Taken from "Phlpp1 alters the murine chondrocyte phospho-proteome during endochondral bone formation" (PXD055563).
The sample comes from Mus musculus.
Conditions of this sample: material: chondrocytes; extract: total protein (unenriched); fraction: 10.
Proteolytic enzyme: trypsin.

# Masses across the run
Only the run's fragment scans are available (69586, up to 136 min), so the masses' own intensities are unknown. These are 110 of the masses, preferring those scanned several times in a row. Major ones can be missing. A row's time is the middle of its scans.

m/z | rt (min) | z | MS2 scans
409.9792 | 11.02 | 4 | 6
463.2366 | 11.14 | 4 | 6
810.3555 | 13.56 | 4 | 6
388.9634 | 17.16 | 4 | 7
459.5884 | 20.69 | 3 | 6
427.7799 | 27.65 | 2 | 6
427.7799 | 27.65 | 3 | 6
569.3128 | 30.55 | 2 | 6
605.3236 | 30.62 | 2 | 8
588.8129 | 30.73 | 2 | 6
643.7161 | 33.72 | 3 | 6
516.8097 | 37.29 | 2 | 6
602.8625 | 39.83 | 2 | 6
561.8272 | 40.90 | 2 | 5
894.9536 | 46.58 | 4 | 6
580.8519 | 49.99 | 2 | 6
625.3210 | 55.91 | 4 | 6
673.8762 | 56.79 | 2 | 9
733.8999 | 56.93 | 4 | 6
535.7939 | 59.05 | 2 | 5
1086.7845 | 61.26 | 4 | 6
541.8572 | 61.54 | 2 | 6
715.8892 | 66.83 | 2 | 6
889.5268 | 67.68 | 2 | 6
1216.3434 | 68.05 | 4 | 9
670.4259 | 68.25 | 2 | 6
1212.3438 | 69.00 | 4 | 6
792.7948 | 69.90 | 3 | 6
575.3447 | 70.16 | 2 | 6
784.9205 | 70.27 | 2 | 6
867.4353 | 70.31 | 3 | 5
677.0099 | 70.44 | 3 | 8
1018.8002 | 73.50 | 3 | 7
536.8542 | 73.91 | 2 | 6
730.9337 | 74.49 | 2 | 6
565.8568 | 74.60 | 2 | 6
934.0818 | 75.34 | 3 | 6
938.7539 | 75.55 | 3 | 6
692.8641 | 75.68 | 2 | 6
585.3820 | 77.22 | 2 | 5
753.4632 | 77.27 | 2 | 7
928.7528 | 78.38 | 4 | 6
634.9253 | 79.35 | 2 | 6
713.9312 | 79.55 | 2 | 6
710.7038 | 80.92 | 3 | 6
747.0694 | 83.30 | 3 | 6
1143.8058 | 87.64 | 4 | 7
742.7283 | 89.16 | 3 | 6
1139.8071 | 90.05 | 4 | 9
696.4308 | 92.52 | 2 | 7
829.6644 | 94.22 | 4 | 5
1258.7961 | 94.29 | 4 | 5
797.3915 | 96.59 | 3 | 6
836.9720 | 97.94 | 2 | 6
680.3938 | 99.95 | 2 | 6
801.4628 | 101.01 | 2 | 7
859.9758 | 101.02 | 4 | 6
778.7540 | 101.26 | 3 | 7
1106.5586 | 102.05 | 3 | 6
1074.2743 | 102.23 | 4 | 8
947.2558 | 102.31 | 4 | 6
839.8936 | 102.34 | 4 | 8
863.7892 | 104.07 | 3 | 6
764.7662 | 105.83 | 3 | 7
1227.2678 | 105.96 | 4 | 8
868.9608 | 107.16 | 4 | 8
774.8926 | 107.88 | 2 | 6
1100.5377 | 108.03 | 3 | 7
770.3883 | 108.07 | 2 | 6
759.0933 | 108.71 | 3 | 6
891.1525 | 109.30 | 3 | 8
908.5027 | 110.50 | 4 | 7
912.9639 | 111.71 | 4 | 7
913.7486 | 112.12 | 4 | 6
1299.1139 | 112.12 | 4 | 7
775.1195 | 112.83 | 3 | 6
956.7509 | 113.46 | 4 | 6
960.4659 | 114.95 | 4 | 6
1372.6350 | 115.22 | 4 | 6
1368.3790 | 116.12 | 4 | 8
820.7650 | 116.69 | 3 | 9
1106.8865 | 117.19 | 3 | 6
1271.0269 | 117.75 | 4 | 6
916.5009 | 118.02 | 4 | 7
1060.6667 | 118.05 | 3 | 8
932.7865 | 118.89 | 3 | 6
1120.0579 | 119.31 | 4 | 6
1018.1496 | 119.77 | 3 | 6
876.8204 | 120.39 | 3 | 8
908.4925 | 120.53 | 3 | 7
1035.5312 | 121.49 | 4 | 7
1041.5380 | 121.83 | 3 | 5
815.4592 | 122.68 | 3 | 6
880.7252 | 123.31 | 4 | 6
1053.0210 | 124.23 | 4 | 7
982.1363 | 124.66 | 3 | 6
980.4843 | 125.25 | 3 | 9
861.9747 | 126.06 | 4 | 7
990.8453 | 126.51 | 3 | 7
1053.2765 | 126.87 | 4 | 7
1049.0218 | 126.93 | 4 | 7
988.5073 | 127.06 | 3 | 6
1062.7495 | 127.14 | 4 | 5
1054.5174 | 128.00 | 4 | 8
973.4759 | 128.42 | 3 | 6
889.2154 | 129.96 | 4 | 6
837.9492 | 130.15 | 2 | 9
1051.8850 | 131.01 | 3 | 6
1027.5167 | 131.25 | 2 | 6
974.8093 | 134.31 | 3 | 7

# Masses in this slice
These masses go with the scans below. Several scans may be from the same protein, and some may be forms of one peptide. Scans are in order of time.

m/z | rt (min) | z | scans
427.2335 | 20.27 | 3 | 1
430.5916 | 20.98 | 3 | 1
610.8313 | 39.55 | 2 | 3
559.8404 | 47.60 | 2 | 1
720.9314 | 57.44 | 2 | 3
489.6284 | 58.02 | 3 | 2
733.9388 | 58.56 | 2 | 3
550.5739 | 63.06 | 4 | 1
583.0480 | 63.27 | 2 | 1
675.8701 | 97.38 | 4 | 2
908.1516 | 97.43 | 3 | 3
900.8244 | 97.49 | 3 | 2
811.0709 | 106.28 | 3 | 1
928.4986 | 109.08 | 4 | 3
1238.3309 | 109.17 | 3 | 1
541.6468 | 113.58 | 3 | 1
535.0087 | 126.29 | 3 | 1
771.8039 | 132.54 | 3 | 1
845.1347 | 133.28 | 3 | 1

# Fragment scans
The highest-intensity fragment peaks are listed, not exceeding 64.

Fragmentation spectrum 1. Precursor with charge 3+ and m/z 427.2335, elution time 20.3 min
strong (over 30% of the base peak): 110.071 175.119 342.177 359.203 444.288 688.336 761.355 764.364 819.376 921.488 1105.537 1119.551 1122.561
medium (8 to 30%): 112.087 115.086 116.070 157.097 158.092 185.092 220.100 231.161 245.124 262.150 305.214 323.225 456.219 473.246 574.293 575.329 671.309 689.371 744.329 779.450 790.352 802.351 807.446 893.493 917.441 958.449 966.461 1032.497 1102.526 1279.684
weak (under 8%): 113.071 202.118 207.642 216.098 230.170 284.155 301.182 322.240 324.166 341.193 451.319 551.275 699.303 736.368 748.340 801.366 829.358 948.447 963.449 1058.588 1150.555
Peak assignments:
175.119 → y1 +R
262.150 → y2 +S
359.203 → y3 +P
473.246 → y4 +N
574.293 → y5 +T
688.336 → y6 +N
819.376 → y7 +M
231.161 → b1++ +(+304.21)-R
807.446 → b4 +MNT
921.488 → b5 +N
158.092 → y1-NH3
245.124 → y2-NH3
341.193 → y3-H2O
342.177 → y3-NH3
456.219 → y4-NH3
671.309 → y6-NH3
801.366 → y7-H2O
802.351 → y7-NH3
575.329 → b2-NH3
689.371 → b3-NH3
779.450 → a4
893.493 → a5
1279.684 → precursor
157.097 → int PS-CO
185.092 → int PS
216.098 → int NT
112.087 → immonium R-NH3
305.214 → whole tag
Suggested sequence: (+304.21)-RMNTNPSR
Probability: 0.99
Protein: Large ribosomal subunit protein uL13 (Rpl13a, P19253)

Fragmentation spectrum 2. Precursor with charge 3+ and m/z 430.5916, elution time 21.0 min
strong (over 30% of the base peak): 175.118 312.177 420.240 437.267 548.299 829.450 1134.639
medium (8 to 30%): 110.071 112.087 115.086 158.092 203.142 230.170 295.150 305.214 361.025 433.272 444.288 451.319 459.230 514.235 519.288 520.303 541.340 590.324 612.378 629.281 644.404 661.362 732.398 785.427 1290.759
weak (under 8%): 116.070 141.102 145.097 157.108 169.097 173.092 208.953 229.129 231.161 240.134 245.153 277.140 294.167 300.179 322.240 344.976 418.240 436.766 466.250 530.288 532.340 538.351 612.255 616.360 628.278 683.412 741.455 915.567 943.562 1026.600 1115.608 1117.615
Peak assignments:
175.118 → y1 +R
418.240 → y4 +ATA
519.288 → y5 +T
590.324 → y6 +A
661.362 → y7 +A
732.398 → y8 +A
829.450 → y9 +P
231.161 → b1++ +(+304.21)-R
436.766 → b6++
943.562 → b7 +A
157.108 → y1-H2O
158.092 → y1-NH3
229.129 → y2-NH3
541.340 → b2-NH3
612.378 → b3-NH3
683.412 → b4-NH3
1026.600 → b8-H2O
915.567 → a7
240.134 → int PAA
112.087 → immonium R-NH3
305.214 → whole tag
Suggested sequence: (+304.21)-RPAAATATAR
Probability: 0.99
Protein: Microtubule-associated protein 4 (Map4, P27546)

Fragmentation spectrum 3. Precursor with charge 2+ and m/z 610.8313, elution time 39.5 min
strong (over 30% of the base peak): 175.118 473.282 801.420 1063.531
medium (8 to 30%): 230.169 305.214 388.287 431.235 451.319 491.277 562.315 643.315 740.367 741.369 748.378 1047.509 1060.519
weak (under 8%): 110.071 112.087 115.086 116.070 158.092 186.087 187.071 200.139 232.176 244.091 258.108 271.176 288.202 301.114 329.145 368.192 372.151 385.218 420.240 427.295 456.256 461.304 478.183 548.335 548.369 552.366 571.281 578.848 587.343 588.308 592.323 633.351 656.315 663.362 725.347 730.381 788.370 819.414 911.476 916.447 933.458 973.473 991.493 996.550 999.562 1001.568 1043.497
Peak assignments:
175.118 → y1 +R
288.202 → y2 +L
473.282 → y4 +AN
588.308 → y5 +D
730.381 → y7 +AA
801.420 → y8 +A
420.240 → b1 +(+304.21)-D
491.277 → b2 +A
562.315 → b3 +A
633.351 → b4 +A
748.378 → b5 +D
819.414 → b6 +A
933.458 → b7 +N
158.092 → y1-NH3
271.176 → y2-NH3
385.218 → y3-NH3
456.256 → y4-NH3
571.281 → y5-NH3
258.108 → int AAD
301.114 → int DAN
329.145 → int AAAD
372.151 → int ADAN
112.087 → immonium R-NH3
305.214 → whole tag
Suggested sequence: (+304.21)-DAAADANLR
Probability: 0.99
Protein: HEAT repeat-containing protein 5A (Heatr5a, Q5PRF0)

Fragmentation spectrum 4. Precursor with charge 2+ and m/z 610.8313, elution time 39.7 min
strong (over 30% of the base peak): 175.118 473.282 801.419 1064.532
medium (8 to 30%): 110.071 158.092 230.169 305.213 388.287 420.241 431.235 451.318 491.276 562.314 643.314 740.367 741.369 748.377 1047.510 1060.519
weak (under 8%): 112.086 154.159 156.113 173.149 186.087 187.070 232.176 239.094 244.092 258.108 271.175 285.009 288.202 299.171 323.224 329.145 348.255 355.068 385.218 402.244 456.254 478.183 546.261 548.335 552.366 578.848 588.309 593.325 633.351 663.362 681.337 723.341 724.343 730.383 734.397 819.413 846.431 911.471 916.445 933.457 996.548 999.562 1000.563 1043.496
Same precursor as scan 3 and at about the same time. Shared peaks include scan 3's b6, b7, y1, y2, y4, y5, y7 and y8.
Peak assignments:
175.118 → y1 +R
288.202 → y2 +L
402.244 → y3 +N
473.282 → y4 +A
588.309 → y5 +D
730.383 → y7 +AA
801.419 → y8 +A
420.241 → b1 +(+304.21)-D
491.276 → b2 +A
562.314 → b3 +A
633.351 → b4 +A
748.377 → b5 +D
819.413 → b6 +A
933.457 → b7 +N
158.092 → y1-NH3
271.175 → y2-NH3
385.218 → y3-NH3
456.254 → y4-NH3
258.108 → int AAD
299.171 → int ANL
329.145 → int AAAD
112.086 → immonium R-NH3
305.213 → whole tag
Suggested sequence: (+304.21)-DAAADANLR
Probability: 0.99
Protein: HEAT repeat-containing protein 5A (Heatr5a, Q5PRF0)

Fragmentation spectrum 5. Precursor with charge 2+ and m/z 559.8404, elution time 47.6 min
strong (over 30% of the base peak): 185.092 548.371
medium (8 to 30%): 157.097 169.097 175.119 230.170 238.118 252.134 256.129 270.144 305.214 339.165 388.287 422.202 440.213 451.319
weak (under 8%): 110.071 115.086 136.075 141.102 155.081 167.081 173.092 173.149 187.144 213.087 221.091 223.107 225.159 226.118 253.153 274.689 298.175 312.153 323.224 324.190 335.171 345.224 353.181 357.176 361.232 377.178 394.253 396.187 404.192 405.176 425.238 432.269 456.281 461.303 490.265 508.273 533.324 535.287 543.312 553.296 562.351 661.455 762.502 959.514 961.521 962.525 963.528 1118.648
Peak assignments:
451.319 → y1 +K(+304.21)
548.371 → y2 +P
661.455 → y3 +L
762.502 → y4 +T
185.092 → b2 +SP
256.129 → b3 +A
357.176 → b4 +T
167.081 → b2-H2O
238.118 → b3-H2O
339.165 → b4-H2O
440.213 → b5-H2O
553.296 → b6-H2O
157.097 → a2
141.102 → int PA-CO
155.081 → int AT-H2O
169.097 → int PA
173.092 → int AT
252.134 → int PAT-H2O
270.144 → int PAT
305.214 → whole tag
Suggested sequence: SPATTLPK(+304.21)
Probability: 0.99
Protein: Microtubule-associated protein 4 (Map4, P27546)

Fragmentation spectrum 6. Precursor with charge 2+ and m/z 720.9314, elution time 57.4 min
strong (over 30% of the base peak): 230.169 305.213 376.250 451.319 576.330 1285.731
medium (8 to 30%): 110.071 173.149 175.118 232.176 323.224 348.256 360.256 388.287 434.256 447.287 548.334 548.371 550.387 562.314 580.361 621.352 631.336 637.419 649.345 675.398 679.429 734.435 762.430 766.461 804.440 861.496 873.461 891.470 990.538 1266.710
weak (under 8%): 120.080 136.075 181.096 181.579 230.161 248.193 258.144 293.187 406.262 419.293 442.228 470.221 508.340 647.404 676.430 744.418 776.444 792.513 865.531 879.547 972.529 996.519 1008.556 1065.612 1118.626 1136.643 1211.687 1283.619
Peak assignments:
451.319 → y1 +K(+304.21)
550.387 → y2 +V
637.419 → y3 +S
766.461 → y4 +E
865.531 → y5 +V
1065.612 → y7 +AE
376.250 → b1 +(+304.21)-A
447.287 → b2 +A
576.330 → b3 +E
675.398 → b4 +V
804.440 → b5 +E
891.470 → b6 +S
990.538 → b7 +V
873.461 → b6-H2O
972.529 → b7-H2O
348.256 → a1
419.293 → a2
548.334 → a3
647.404 → a4
776.444 → a5
305.213 → whole tag
Suggested sequence: (+304.21)-AAEVESVK(+304.21)
Probability: 0.99
Protein: Microtubule-associated protein 4 (Map4, P27546)

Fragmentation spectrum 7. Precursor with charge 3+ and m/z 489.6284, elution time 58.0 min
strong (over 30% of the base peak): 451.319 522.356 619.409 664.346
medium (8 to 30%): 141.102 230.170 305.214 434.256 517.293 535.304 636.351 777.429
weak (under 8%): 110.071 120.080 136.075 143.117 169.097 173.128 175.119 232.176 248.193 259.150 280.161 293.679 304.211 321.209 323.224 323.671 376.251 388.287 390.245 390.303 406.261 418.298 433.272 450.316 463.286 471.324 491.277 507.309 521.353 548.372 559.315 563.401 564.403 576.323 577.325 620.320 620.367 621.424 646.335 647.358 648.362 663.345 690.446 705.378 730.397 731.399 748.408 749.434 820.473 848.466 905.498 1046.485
Peak assignments:
451.319 → y1 +K(+304.21)
522.356 → y2 +A
619.409 → y3 +P
690.446 → y4 +A
434.256 → b1 +(+304.21)-E
535.304 → b2 +T
664.346 → b3 +E
777.429 → b4 +L
848.466 → b5 +A
517.293 → b2-H2O
646.335 → b3-H2O
406.261 → a1
507.309 → a2
636.351 → a3
749.434 → a4
820.473 → a5
141.102 → int AP-CO
169.097 → int AP
305.214 → whole tag
Suggested sequence: (+304.21)-ETELAPAK(+304.21)
Probability: 0.99
Protein: Microtubule-associated protein 4 (Map4, P27546)
Further peaks fit a co-eluting peptide: (+304.21)-QGSATVGLK(+304.21), 3+, precursor 490.30. Ions: y2 564.403, b3 577.325, y3 621.424, b4 648.362, b7 905.498

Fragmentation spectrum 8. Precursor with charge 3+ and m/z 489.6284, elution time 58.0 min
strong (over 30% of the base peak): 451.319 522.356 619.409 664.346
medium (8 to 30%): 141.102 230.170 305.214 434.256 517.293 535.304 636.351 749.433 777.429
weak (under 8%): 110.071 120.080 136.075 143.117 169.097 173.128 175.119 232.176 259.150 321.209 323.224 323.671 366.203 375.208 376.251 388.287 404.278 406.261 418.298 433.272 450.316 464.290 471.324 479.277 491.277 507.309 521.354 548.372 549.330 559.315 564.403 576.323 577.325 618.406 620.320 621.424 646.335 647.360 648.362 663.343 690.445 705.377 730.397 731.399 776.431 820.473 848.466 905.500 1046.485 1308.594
Same precursor as scan 7 and at about the same time. Shared peaks include that scan's b2, b3, b4, b5, y1, y2, y3 and y4.
Peak assignments:
451.319 → y1 +K(+304.21)
522.356 → y2 +A
619.409 → y3 +P
690.445 → y4 +A
434.256 → b1 +(+304.21)-E
535.304 → b2 +T
664.346 → b3 +E
777.429 → b4 +L
848.466 → b5 +A
517.293 → b2-H2O
646.335 → b3-H2O
406.261 → a1
507.309 → a2
636.351 → a3
749.433 → a4
820.473 → a5
141.102 → int AP-CO
169.097 → int AP
305.214 → whole tag
Suggested sequence: (+304.21)-ETELAPAK(+304.21)
Probability: 0.99
Protein: Microtubule-associated protein 4 (Map4, P27546)
Further peaks fit a co-eluting peptide: (+304.21)-QGSATVGLK(+304.21), 3+, precursor 490.30. Ions: y2 564.403, b3 577.325, y3 621.424, b4 648.362, b7 905.500

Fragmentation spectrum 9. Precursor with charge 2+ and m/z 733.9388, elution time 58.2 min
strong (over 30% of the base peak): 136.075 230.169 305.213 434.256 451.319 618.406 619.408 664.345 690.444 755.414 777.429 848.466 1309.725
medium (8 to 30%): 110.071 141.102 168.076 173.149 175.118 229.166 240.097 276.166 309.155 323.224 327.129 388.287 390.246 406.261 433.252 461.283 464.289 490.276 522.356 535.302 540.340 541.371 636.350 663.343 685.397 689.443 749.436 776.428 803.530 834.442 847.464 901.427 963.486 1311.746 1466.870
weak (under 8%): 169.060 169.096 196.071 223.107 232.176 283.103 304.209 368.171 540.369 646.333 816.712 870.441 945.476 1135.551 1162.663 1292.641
The same neutral mass as scan 7, in a different charge state and at about the same time. Recurring here: that scan's b2, b3, b4, b5, y1, y2, y3 and y4.
Peak assignments:
451.319 → y1 +K(+304.21)
522.356 → y2 +A
619.408 → y3 +P
690.444 → y4 +A
803.530 → y5 +L
434.256 → b1 +(+304.21)-E
535.302 → b2 +T
664.345 → b3 +E
777.429 → b4 +L
848.466 → b5 +A
646.333 → b3-H2O
406.261 → a1
636.350 → a3
749.436 → a4
1466.870 → precursor
141.102 → int AP-CO
169.096 → int AP
305.213 → whole tag
Suggested sequence: (+304.21)-ETELAPAK(+304.21)
Probability: 0.99
Protein: Microtubule-associated protein 4 (Map4, P27546)

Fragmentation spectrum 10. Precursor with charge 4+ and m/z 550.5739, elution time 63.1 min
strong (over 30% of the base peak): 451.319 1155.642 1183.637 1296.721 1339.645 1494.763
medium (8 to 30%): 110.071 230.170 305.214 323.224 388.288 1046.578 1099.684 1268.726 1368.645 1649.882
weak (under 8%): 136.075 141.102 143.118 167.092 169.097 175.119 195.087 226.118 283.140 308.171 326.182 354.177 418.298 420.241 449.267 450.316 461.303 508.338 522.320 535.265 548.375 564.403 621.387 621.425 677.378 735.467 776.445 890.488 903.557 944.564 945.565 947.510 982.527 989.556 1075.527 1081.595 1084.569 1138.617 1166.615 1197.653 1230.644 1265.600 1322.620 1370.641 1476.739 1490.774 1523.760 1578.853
Peak assignments:
451.319 → y1 +K(+304.21)
621.425 → y3 +AV
735.467 → y5 +GG
903.557 → y7 +PA
461.303 → b2 +(+304.21)-VG
776.445 → b5 +SLD
890.488 → b6 +N
989.556 → b7 +V
1046.578 → b8 +G
1183.637 → b9 +H
1296.721 → b10 +L
1578.853 → b14
1649.882 → b15 +A
1166.615 → b9-NH3
1155.642 → a9
1268.726 → a10
141.102 → int PA-CO
167.092 → int GH-CO
169.097 → int PA
195.087 → int GH
226.118 → int PAG
283.140 → int PAGG
308.171 → int GHL
354.177 → int PAGGA
110.071 → immonium H
305.214 → whole tag
Suggested sequence: (+304.21)-VGSLDNVGHLPAGGAVK(+304.21)
Probability: 0.99
Protein: Microtubule-associated protein 4 (Map4, P27546)

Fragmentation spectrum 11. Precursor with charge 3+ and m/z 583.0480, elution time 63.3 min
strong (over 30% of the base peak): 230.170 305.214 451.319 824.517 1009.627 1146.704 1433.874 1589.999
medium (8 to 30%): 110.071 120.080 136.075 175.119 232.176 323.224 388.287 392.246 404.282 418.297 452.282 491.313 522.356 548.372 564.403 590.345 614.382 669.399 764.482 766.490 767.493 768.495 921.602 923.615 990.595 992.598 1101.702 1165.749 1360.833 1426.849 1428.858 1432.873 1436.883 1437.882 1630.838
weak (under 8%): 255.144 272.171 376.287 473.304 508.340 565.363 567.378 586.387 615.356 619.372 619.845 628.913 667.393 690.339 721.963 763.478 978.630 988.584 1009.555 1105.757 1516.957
Peak assignments:
451.319 → y1 +K(+304.21)
614.382 → y2 +Y
824.517 → y4 +PI
628.913 → y5++ +K(+304.21)
392.246 → b1 +(+304.21)-S
491.313 → b2 +V
923.615 → b3 +K(+304.21)
567.378 → b5++ +PI
473.304 → b2-H2O
136.075 → immonium Y
305.214 → whole tag
Suggested sequence: (+304.21)-SVK(+304.21)PIYK(+304.21)
Probability: 0.95
Protein: Large ribosomal subunit protein mL66 (Mrps18a, Q99N85)

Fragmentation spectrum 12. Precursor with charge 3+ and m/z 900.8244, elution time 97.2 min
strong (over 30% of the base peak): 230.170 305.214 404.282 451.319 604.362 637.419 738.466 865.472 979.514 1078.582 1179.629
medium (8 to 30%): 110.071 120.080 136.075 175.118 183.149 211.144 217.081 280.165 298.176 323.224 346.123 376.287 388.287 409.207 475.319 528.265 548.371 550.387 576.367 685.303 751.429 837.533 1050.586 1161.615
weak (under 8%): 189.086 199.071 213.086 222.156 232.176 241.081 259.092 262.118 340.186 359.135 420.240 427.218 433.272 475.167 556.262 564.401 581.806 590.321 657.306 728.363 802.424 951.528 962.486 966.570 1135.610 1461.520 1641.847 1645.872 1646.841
Peak assignments:
451.319 → y1 +K(+304.21)
550.387 → y2 +V
637.419 → y3 +S
738.466 → y4 +T
837.533 → y5 +V
966.570 → y6 +E
404.282 → b1 +(+304.21)-V
475.319 → b2 +A
604.362 → b3 +E
751.429 → b4 +F
865.472 → b5 +N
979.514 → b6 +N
1078.582 → b7 +V
1179.629 → b8 +T
962.486 → b6-NH3
1161.615 → b8-H2O
376.287 → a1
576.367 → a3
1050.586 → a7
183.149 → int PL-CO
189.086 → int TS
199.071 → int SE-H2O
211.144 → int PL
217.081 → int SE
241.081 → int EE-H2O
259.092 → int EE
262.118 → int FN
280.165 → int VTP-H2O
298.176 → int VTP
346.123 → int SEE
427.218 → int PLSE
475.167 → int SEEE
556.262 → int PLSEE
685.303 → int PLSEEE
120.080 → immonium F
305.214 → whole tag
Suggested sequence: (+304.21)-VAEFNNVTPLSEEEVTSVK(+304.21)
Probability: 0.99
Protein: Microtubule-associated protein 4 (Map4, P27546)

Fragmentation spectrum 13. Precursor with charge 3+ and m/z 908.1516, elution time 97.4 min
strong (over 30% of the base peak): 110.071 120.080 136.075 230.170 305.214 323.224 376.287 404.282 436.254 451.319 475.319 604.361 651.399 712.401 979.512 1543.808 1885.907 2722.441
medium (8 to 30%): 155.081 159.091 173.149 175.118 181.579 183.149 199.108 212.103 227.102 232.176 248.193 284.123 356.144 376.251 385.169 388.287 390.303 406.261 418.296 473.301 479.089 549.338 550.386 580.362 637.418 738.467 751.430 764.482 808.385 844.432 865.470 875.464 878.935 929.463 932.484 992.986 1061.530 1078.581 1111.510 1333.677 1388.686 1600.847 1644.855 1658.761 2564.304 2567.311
Against scan 12, this peptide measures about 21.98 Da heavier. Recurring here: scan 12's b4, b5, b6, b7, y1, y2, y3 and y4.
Peak assignments:
451.319 → y1 +K(+304.21)
550.386 → y2 +V
637.418 → y3 +S
738.467 → y4 +T
1333.677 → y9
1543.808 → y11 +PL
1644.855 → y12 +T
404.282 → b1 +(+304.21)-V
475.319 → b2 +A
604.361 → b3 +E
751.430 → b4 +F
865.470 → b5 +N
979.512 → b6 +N
1078.581 → b7 +V
1885.907 → b14
376.287 → a1
2722.441 → precursor
120.080 → immonium F
305.214 → whole tag
Suggested sequence: (+304.21)-VAEFNNVTPLSEEEVTSVK(+304.21) plus a sodium ion in place of a proton (+21.982 Da), site not determined
Probability: 0.90
Protein: Microtubule-associated protein 4 (Map4, P27546)

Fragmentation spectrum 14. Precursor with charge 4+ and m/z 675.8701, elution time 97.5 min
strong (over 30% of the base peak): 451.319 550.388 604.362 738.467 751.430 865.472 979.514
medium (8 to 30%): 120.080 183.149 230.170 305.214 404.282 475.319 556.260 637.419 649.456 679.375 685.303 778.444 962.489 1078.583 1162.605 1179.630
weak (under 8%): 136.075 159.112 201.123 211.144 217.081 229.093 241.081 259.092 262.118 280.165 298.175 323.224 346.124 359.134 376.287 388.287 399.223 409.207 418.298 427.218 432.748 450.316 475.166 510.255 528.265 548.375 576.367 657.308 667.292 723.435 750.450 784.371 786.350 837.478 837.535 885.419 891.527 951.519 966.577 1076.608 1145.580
The same neutral mass as scan 12, in a different charge state and at about the same time. Recurring here: scan 12's b7, b8, y1, y2, y3, y4, y5 and y6.
Peak assignments:
451.319 → y1 +K(+304.21)
550.388 → y2 +V
637.419 → y3 +S
738.467 → y4 +T
837.535 → y5 +V
966.577 → y6 +E
404.282 → b1 +(+304.21)-V
475.319 → b2 +A
604.362 → b3 +E
751.430 → b4 +F
865.472 → b5 +N
979.514 → b6 +N
1078.583 → b7 +V
1179.630 → b8 +T
962.489 → b6-NH3
1162.605 → b8-NH3
376.287 → a1
576.367 → a3
723.435 → a4
837.478 → a5
951.519 → a6
183.149 → int PL-CO
201.123 → int VT
211.144 → int PL
217.081 → int SE
229.093 → int NN
241.081 → int EE-H2O
259.092 → int EE
262.118 → int FN
280.165 → int VTP-H2O
298.175 → int VTP
346.124 → int SEE
399.223 → int TPLS
427.218 → int PLSE
475.166 → int SEEE
556.260 → int PLSEE
685.303 → int PLSEEE
120.080 → immonium F
305.214 → whole tag
Suggested sequence: (+304.21)-VAEFNNVTPLSEEEVTSVK(+304.21)
Probability: 0.99
Protein: Microtubule-associated protein 4 (Map4, P27546)
Further peaks fit a co-eluting peptide: (+304.21)-VM(+15.99)QVLNADAIVVK(+304.21), 3+, precursor 675.41. Ions: y3 649.456, b3 679.375, b4 778.444, b5 891.527, b7 1076.608

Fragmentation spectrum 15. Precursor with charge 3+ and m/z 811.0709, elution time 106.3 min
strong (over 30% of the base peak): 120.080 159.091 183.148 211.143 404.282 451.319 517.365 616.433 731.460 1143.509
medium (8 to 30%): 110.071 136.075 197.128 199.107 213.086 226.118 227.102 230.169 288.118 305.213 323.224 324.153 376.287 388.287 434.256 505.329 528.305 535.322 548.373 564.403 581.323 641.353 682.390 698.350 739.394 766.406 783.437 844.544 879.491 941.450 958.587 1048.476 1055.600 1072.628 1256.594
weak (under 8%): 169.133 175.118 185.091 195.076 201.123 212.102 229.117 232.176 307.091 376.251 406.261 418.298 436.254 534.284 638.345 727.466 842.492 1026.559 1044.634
Peak assignments:
451.319 → y1 +K(+304.21)
564.403 → y2 +I
727.466 → y3 +Y
842.492 → y4 +D
434.256 → b1 +(+304.21)-E
581.323 → b2 +F
638.345 → b3 +G
739.394 → b4 +T
941.450 → b6 +SD
1143.509 → b8 +SD
1256.594 → b9 +L
406.261 → a1
120.080 → immonium F
136.075 → immonium Y
159.091 → immonium W
305.213 → whole tag
Suggested sequence: (+304.21)-EFGTSDSDLWM(+15.99)DYIK(+304.21)
Probability: 0.99
Protein: U3 small nucleolar RNA-associated protein 6 homolog (Utp6, Q8VCY6)

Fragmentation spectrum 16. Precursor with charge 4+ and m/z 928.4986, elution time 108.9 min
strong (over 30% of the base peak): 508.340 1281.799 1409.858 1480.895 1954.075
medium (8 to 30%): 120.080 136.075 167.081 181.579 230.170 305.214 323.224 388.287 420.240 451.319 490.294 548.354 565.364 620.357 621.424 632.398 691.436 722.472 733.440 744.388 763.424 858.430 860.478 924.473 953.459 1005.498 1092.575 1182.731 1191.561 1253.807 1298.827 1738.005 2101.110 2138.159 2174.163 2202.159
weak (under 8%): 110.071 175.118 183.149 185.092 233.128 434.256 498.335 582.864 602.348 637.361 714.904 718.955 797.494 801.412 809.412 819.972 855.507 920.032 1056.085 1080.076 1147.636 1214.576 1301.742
Peak assignments:
451.319 → y1 +K(+304.21)
508.340 → y2 +G
621.424 → y3 +L
722.472 → y4 +T
420.240 → b1 +(+304.21)-D
620.357 → b3 +VT
733.440 → b4 +L
714.904 → b10++
763.424 → b11++ +P
819.972 → b12++ +L
1738.005 → b13 +V
920.032 → b14++ +T
1954.075 → b15 +D
2101.110 → b16 +M(+15.99)
2202.159 → b17 +T
602.348 → b3-H2O
2138.159 → b17-CH4SO
1092.575 → b17-H2O++
2174.163 → a17
305.214 → whole tag
Suggested sequence: (+304.21)-DVTLPLEAERPLVTDM(+15.99)TPSLETEMTLGK(+304.21)
Probability: 0.60
Other contenders: (+304.21)-DVTLPLEAERPLVTDMTPSLETEM(+15.99)TLGK(+304.21) 0.40
Protein: Microtubule-associated protein 4 (Map4, P27546)

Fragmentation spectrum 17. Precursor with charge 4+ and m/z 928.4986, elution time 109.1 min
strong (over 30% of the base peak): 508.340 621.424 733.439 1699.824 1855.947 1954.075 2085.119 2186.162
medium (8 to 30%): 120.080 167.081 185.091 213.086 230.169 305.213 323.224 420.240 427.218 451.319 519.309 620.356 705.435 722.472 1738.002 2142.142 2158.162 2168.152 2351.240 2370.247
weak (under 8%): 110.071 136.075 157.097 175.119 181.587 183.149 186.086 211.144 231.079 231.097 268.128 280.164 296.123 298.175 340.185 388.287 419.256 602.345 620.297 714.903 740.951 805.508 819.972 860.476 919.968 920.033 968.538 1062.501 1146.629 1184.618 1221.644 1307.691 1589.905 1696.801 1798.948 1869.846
Peak assignments:
451.319 → y1 +K(+304.21)
508.340 → y2 +G
621.424 → y3 +L
722.472 → y4 +T
420.240 → b1 +(+304.21)-D
519.309 → b2 +V
620.356 → b3 +T
733.439 → b4 +L
714.903 → b10++
819.972 → b12++ +PL
1738.002 → b13 +V
920.033 → b14++ +T
1954.075 → b15 +D
2085.119 → b16 +M
2186.162 → b17 +T
2370.247 → b19 +PS
805.508 → y5-CH4SO
602.345 → b3-H2O
968.538 → b15-H2O++
2168.152 → b17-H2O
2158.162 → a17
157.097 → int PS-CO
167.081 → int PS-H2O
183.149 → int LP-CO
185.091 → int PS
211.144 → int LP
213.086 → int ET-H2O
231.097 → int ET
280.164 → int PSL-H2O
298.175 → int PSL
340.185 → int PLE
427.218 → int PSLE
305.213 → whole tag
Suggested sequence: (+304.21)-DVTLPLEAERPLVTDMTPSLETEM(+15.99)TLGK(+304.21)
Probability: 0.98
Protein: Microtubule-associated protein 4 (Map4, P27546)

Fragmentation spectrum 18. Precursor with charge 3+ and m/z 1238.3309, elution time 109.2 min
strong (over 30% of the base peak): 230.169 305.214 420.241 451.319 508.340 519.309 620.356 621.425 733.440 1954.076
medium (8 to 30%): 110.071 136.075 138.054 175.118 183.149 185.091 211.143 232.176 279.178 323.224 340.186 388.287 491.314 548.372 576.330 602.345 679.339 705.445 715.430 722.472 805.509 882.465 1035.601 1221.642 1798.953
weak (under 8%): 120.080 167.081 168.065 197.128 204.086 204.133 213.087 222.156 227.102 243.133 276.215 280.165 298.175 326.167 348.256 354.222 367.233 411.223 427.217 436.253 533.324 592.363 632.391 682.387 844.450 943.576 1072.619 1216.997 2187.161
Peak assignments:
451.319 → y1 +K(+304.21)
508.340 → y2 +G
621.425 → y3 +L
722.472 → y4 +T
420.241 → b1 +(+304.21)-D
519.309 → b2 +V
620.356 → b3 +T
733.440 → b4 +L
943.576 → b6 +PL
1072.619 → b7 +E
1954.076 → b15
705.445 → y4-NH3
805.509 → y5-CH4SO
1035.601 → y7-CH4SO
602.345 → b3-H2O
715.430 → b4-H2O
491.314 → a2
592.363 → a3
167.081 → int PS-H2O
183.149 → int LP-CO
185.091 → int PS
211.143 → int LP
243.133 → int LE
280.165 → int PSL-H2O
298.175 → int PSL
340.186 → int PLE
411.223 → int PLEA
427.217 → int PSLE
305.214 → whole tag
Suggested sequence: (+304.21)-DVTLPLEAERPLVTDMTPSLETEM(+15.99)TLGK(+304.21) picked at isotope +2
Probability: 0.55
Other contenders: (+304.21)-DVTLPLEAERPLVTDM(+15.99)TPSLETEMTLGK(+304.21) picked at isotope +2 0.25; (+304.21)-DVTLPLEAERPLVTDMTP(+15.99)SLETEMTLGK(+304.21) picked at isotope +2 0.10
Protein: Microtubule-associated protein 4 (Map4, P27546)

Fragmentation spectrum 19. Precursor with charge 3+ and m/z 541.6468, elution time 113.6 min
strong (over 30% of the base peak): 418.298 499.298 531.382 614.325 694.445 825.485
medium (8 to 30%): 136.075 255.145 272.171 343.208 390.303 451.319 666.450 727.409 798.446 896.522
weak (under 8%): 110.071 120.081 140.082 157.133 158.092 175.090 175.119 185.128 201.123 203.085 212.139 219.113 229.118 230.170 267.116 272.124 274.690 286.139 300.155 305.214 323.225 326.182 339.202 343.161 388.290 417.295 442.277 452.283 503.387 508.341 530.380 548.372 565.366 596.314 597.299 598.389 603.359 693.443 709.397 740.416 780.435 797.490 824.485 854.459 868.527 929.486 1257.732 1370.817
Peak assignments:
175.119 → y1 +R
272.171 → y2 +P
343.208 → y3 +A
442.277 → y4 +V
499.298 → y5 +G
614.325 → y6 +D
727.409 → y7 +I
798.446 → y8 +A
929.486 → y9 +M
418.298 → b1 +(+304.21)-L
531.382 → b2 +L
694.445 → b3 +Y
825.485 → b4 +M
896.522 → b5 +A
158.092 → y1-NH3
255.145 → y2-NH3
326.182 → y3-NH3
596.314 → y6-H2O
597.299 → y6-NH3
709.397 → y7-H2O
780.435 → y8-H2O
390.303 → a1
503.387 → a2
666.450 → a3
797.490 → a4
868.527 → a5
157.133 → int AI-CO
175.090 → int MA-CO
185.128 → int AI
201.123 → int ID-CO
203.085 → int MA
229.118 → int ID
272.124 → int DGV
286.139 → int IDG
300.155 → int AID
343.161 → int DGVA
136.075 → immonium Y
305.214 → whole tag
Suggested sequence: (+304.21)-LLYMAIDGVAPR
Probability: 0.99
Protein: 5'-3' exoribonuclease 2 (Xrn2, Q9DBR1)

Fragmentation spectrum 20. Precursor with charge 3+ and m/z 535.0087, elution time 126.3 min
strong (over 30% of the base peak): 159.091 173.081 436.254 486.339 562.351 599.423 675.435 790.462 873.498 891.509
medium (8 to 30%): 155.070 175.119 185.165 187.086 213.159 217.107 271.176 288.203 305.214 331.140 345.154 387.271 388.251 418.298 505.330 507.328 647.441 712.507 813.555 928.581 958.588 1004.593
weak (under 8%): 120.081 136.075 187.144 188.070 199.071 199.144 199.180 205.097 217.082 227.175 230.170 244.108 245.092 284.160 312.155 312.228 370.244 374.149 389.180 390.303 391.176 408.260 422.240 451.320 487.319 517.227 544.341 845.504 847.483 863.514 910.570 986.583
Peak assignments:
175.119 → y1 +R
288.203 → y2 +I
387.271 → y3 +V
486.339 → y4 +V
599.423 → y5 +L
712.507 → y6 +L
813.555 → y7 +T
928.581 → y8 +D
418.298 → b1 +(+304.21)-L
505.330 → b2 +S
562.351 → b3 +G
675.435 → b4 +L
790.462 → b5 +D
891.509 → b6 +T
1004.593 → b7 +L
271.176 → y2-NH3
370.244 → y3-NH3
910.570 → y8-H2O
487.319 → b2-H2O
544.341 → b3-H2O
873.498 → b6-H2O
986.583 → b7-H2O
390.303 → a1
647.441 → a4
863.514 → a6
185.165 → int LV-CO
199.071 → int DT-H2O
199.144 → int VV
199.180 → int LL-CO
213.159 → int LV
217.082 → int DT
227.175 → int LL
312.228 → int LVV
305.214 → whole tag
Suggested sequence: (+304.21)-LSGLDTLLVVIR
Probability: 0.99
Protein: HEAT repeat-containing protein 5A (Heatr5a, Q5PRF0)

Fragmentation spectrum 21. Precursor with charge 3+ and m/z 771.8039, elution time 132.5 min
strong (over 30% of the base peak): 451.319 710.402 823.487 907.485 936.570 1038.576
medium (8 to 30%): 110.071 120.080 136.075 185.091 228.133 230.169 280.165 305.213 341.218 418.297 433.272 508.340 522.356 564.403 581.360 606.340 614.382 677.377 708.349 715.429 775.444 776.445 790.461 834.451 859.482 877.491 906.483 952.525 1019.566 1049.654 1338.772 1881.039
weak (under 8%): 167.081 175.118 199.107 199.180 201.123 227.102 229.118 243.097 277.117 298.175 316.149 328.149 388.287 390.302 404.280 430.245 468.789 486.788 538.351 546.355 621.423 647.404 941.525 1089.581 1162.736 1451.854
Peak assignments:
451.319 → y1 +K(+304.21)
614.382 → y2 +Y
715.429 → y3 +T
941.525 → y5 +PE
1038.576 → y6 +P
418.297 → b1 +(+304.21)-L
581.360 → b2 +Y
710.402 → b3 +E
823.487 → b4 +L
936.570 → b5 +L
1049.654 → b6 +I
1162.736 → b7 +L
390.302 → a1
199.107 → int PE-CO
227.102 → int PE
328.149 → int PET
136.075 → immonium Y
305.213 → whole tag
Suggested sequence: (+304.21)-LYELLILLPPETYK(+304.21)
Probability: 0.99
Protein: HEAT repeat-containing protein 5A (Heatr5a, Q5PRF0)
Further peaks fit a co-eluting peptide: (+304.21)-TAEALSLDAALFELIK(+304.21), 3+, precursor 771.79. Ions: y2 564.403, b3 606.340, b4 677.377, b5 790.461, b6 877.491

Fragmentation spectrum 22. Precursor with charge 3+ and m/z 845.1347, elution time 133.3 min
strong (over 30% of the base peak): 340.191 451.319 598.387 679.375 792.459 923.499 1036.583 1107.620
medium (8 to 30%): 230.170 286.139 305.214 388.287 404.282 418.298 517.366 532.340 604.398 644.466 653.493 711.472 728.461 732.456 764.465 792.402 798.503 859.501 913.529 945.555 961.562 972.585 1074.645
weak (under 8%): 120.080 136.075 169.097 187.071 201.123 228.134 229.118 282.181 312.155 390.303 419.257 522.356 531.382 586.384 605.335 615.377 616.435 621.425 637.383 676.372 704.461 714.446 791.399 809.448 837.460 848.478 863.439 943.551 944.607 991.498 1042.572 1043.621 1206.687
Peak assignments:
451.319 → y1 +K(+304.21)
598.387 → y2 +F
711.472 → y3 +I
798.503 → y4 +S
913.529 → y5 +D
1042.572 → y6 +E
404.282 → b1 +(+304.21)-V
532.340 → b2 +Q
679.375 → b3 +M(+15.99)
792.459 → b4 +I
923.499 → b5 +M
1036.583 → b6 +L
1107.620 → b7 +A
1206.687 → b8 +V
615.377 → b3-CH4SO
728.461 → b4-CH4SO
859.501 → b5-CH4SO
972.585 → b6-CH4SO
1043.621 → b7-CH4SO
764.465 → a4
187.071 → int GE
201.123 → int SI
228.134 → int AVG
229.118 → int EV
286.139 → int VGE
120.080 → immonium F
305.214 → whole tag
Suggested sequence: (+304.21)-VQM(+15.99)IMLAVGEVEDSIFK(+304.21)
Probability: 0.99
Protein: 5'-3' exoribonuclease 2 (Xrn2, Q9DBR1)

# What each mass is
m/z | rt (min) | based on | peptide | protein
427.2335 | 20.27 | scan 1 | (+304.21)-RMNTNPSR | Rpl13a
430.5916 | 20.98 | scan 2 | (+304.21)-RPAAATATAR | Map4
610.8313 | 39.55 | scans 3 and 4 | (+304.21)-DAAADANLR | Heatr5a
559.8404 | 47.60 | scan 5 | SPATTLPK(+304.21) | Map4
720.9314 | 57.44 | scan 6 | (+304.21)-AAEVESVK(+304.21) | Map4
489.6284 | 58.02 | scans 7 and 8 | (+304.21)-ETELAPAK(+304.21) | Map4
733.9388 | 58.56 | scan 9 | (+304.21)-ETELAPAK(+304.21) | Map4
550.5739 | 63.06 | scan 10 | (+304.21)-VGSLDNVGHLPAGGAVK(+304.21) | Map4
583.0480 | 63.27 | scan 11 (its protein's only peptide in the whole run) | (+304.21)-SVK(+304.21)PIYK(+304.21) | Mrps18a (rests on one peptide)
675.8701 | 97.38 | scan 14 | (+304.21)-VAEFNNVTPLSEEEVTSVK(+304.21) | Map4
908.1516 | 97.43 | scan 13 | (+304.21)-VAEFNNVTPLSEEEVTSVK(+304.21) with a sodium ion in place of a proton (+21.982 Da); the site is not settled | Map4
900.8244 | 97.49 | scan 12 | (+304.21)-VAEFNNVTPLSEEEVTSVK(+304.21) | Map4
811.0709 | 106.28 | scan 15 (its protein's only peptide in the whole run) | (+304.21)-EFGTSDSDLWM(+15.99)DYIK(+304.21) | Utp6 (rests on one peptide)
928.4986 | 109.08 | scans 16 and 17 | (+304.21)-DVTLPLEAERPLVTDMTPSLETEM(+15.99)TLGK(+304.21) | Map4
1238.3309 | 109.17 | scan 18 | (+304.21)-DVTLPLEAERPLVTDMTPSLETEM(+15.99)TLGK(+304.21) picked at isotope +2 (site uncertain) | Map4
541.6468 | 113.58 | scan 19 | (+304.21)-LLYMAIDGVAPR | Xrn2
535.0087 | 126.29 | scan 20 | (+304.21)-LSGLDTLLVVIR | Heatr5a
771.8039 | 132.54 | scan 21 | (+304.21)-LYELLILLPPETYK(+304.21) | Heatr5a
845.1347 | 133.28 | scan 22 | (+304.21)-VQM(+15.99)IMLAVGEVEDSIFK(+304.21) | Xrn2

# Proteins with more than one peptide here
- Scans 2, 5, 6, 7, 8, 9, 10, 12, 13, 14, 16, 17 and 18: 7 peptides of Microtubule-associated protein 4 (Map4, P27546). These scans cover residues 226-233, 370-377, 431-458, 496-514, 726-735, 798-805 and 1044-1060 of its 1125 residues.
- Scans 3, 4, 20 and 21: 3 peptides of HEAT repeat-containing protein 5A (Heatr5a, Q5PRF0). These scans cover residues 676-689, 1115-1123 and 1285-1296 of its 2038 residues.
- Scans 19 and 22: 2 peptides of 5'-3' exoribonuclease 2 (Xrn2, Q9DBR1). These scans cover residues 97-108 and 389-405 of its 951 residues.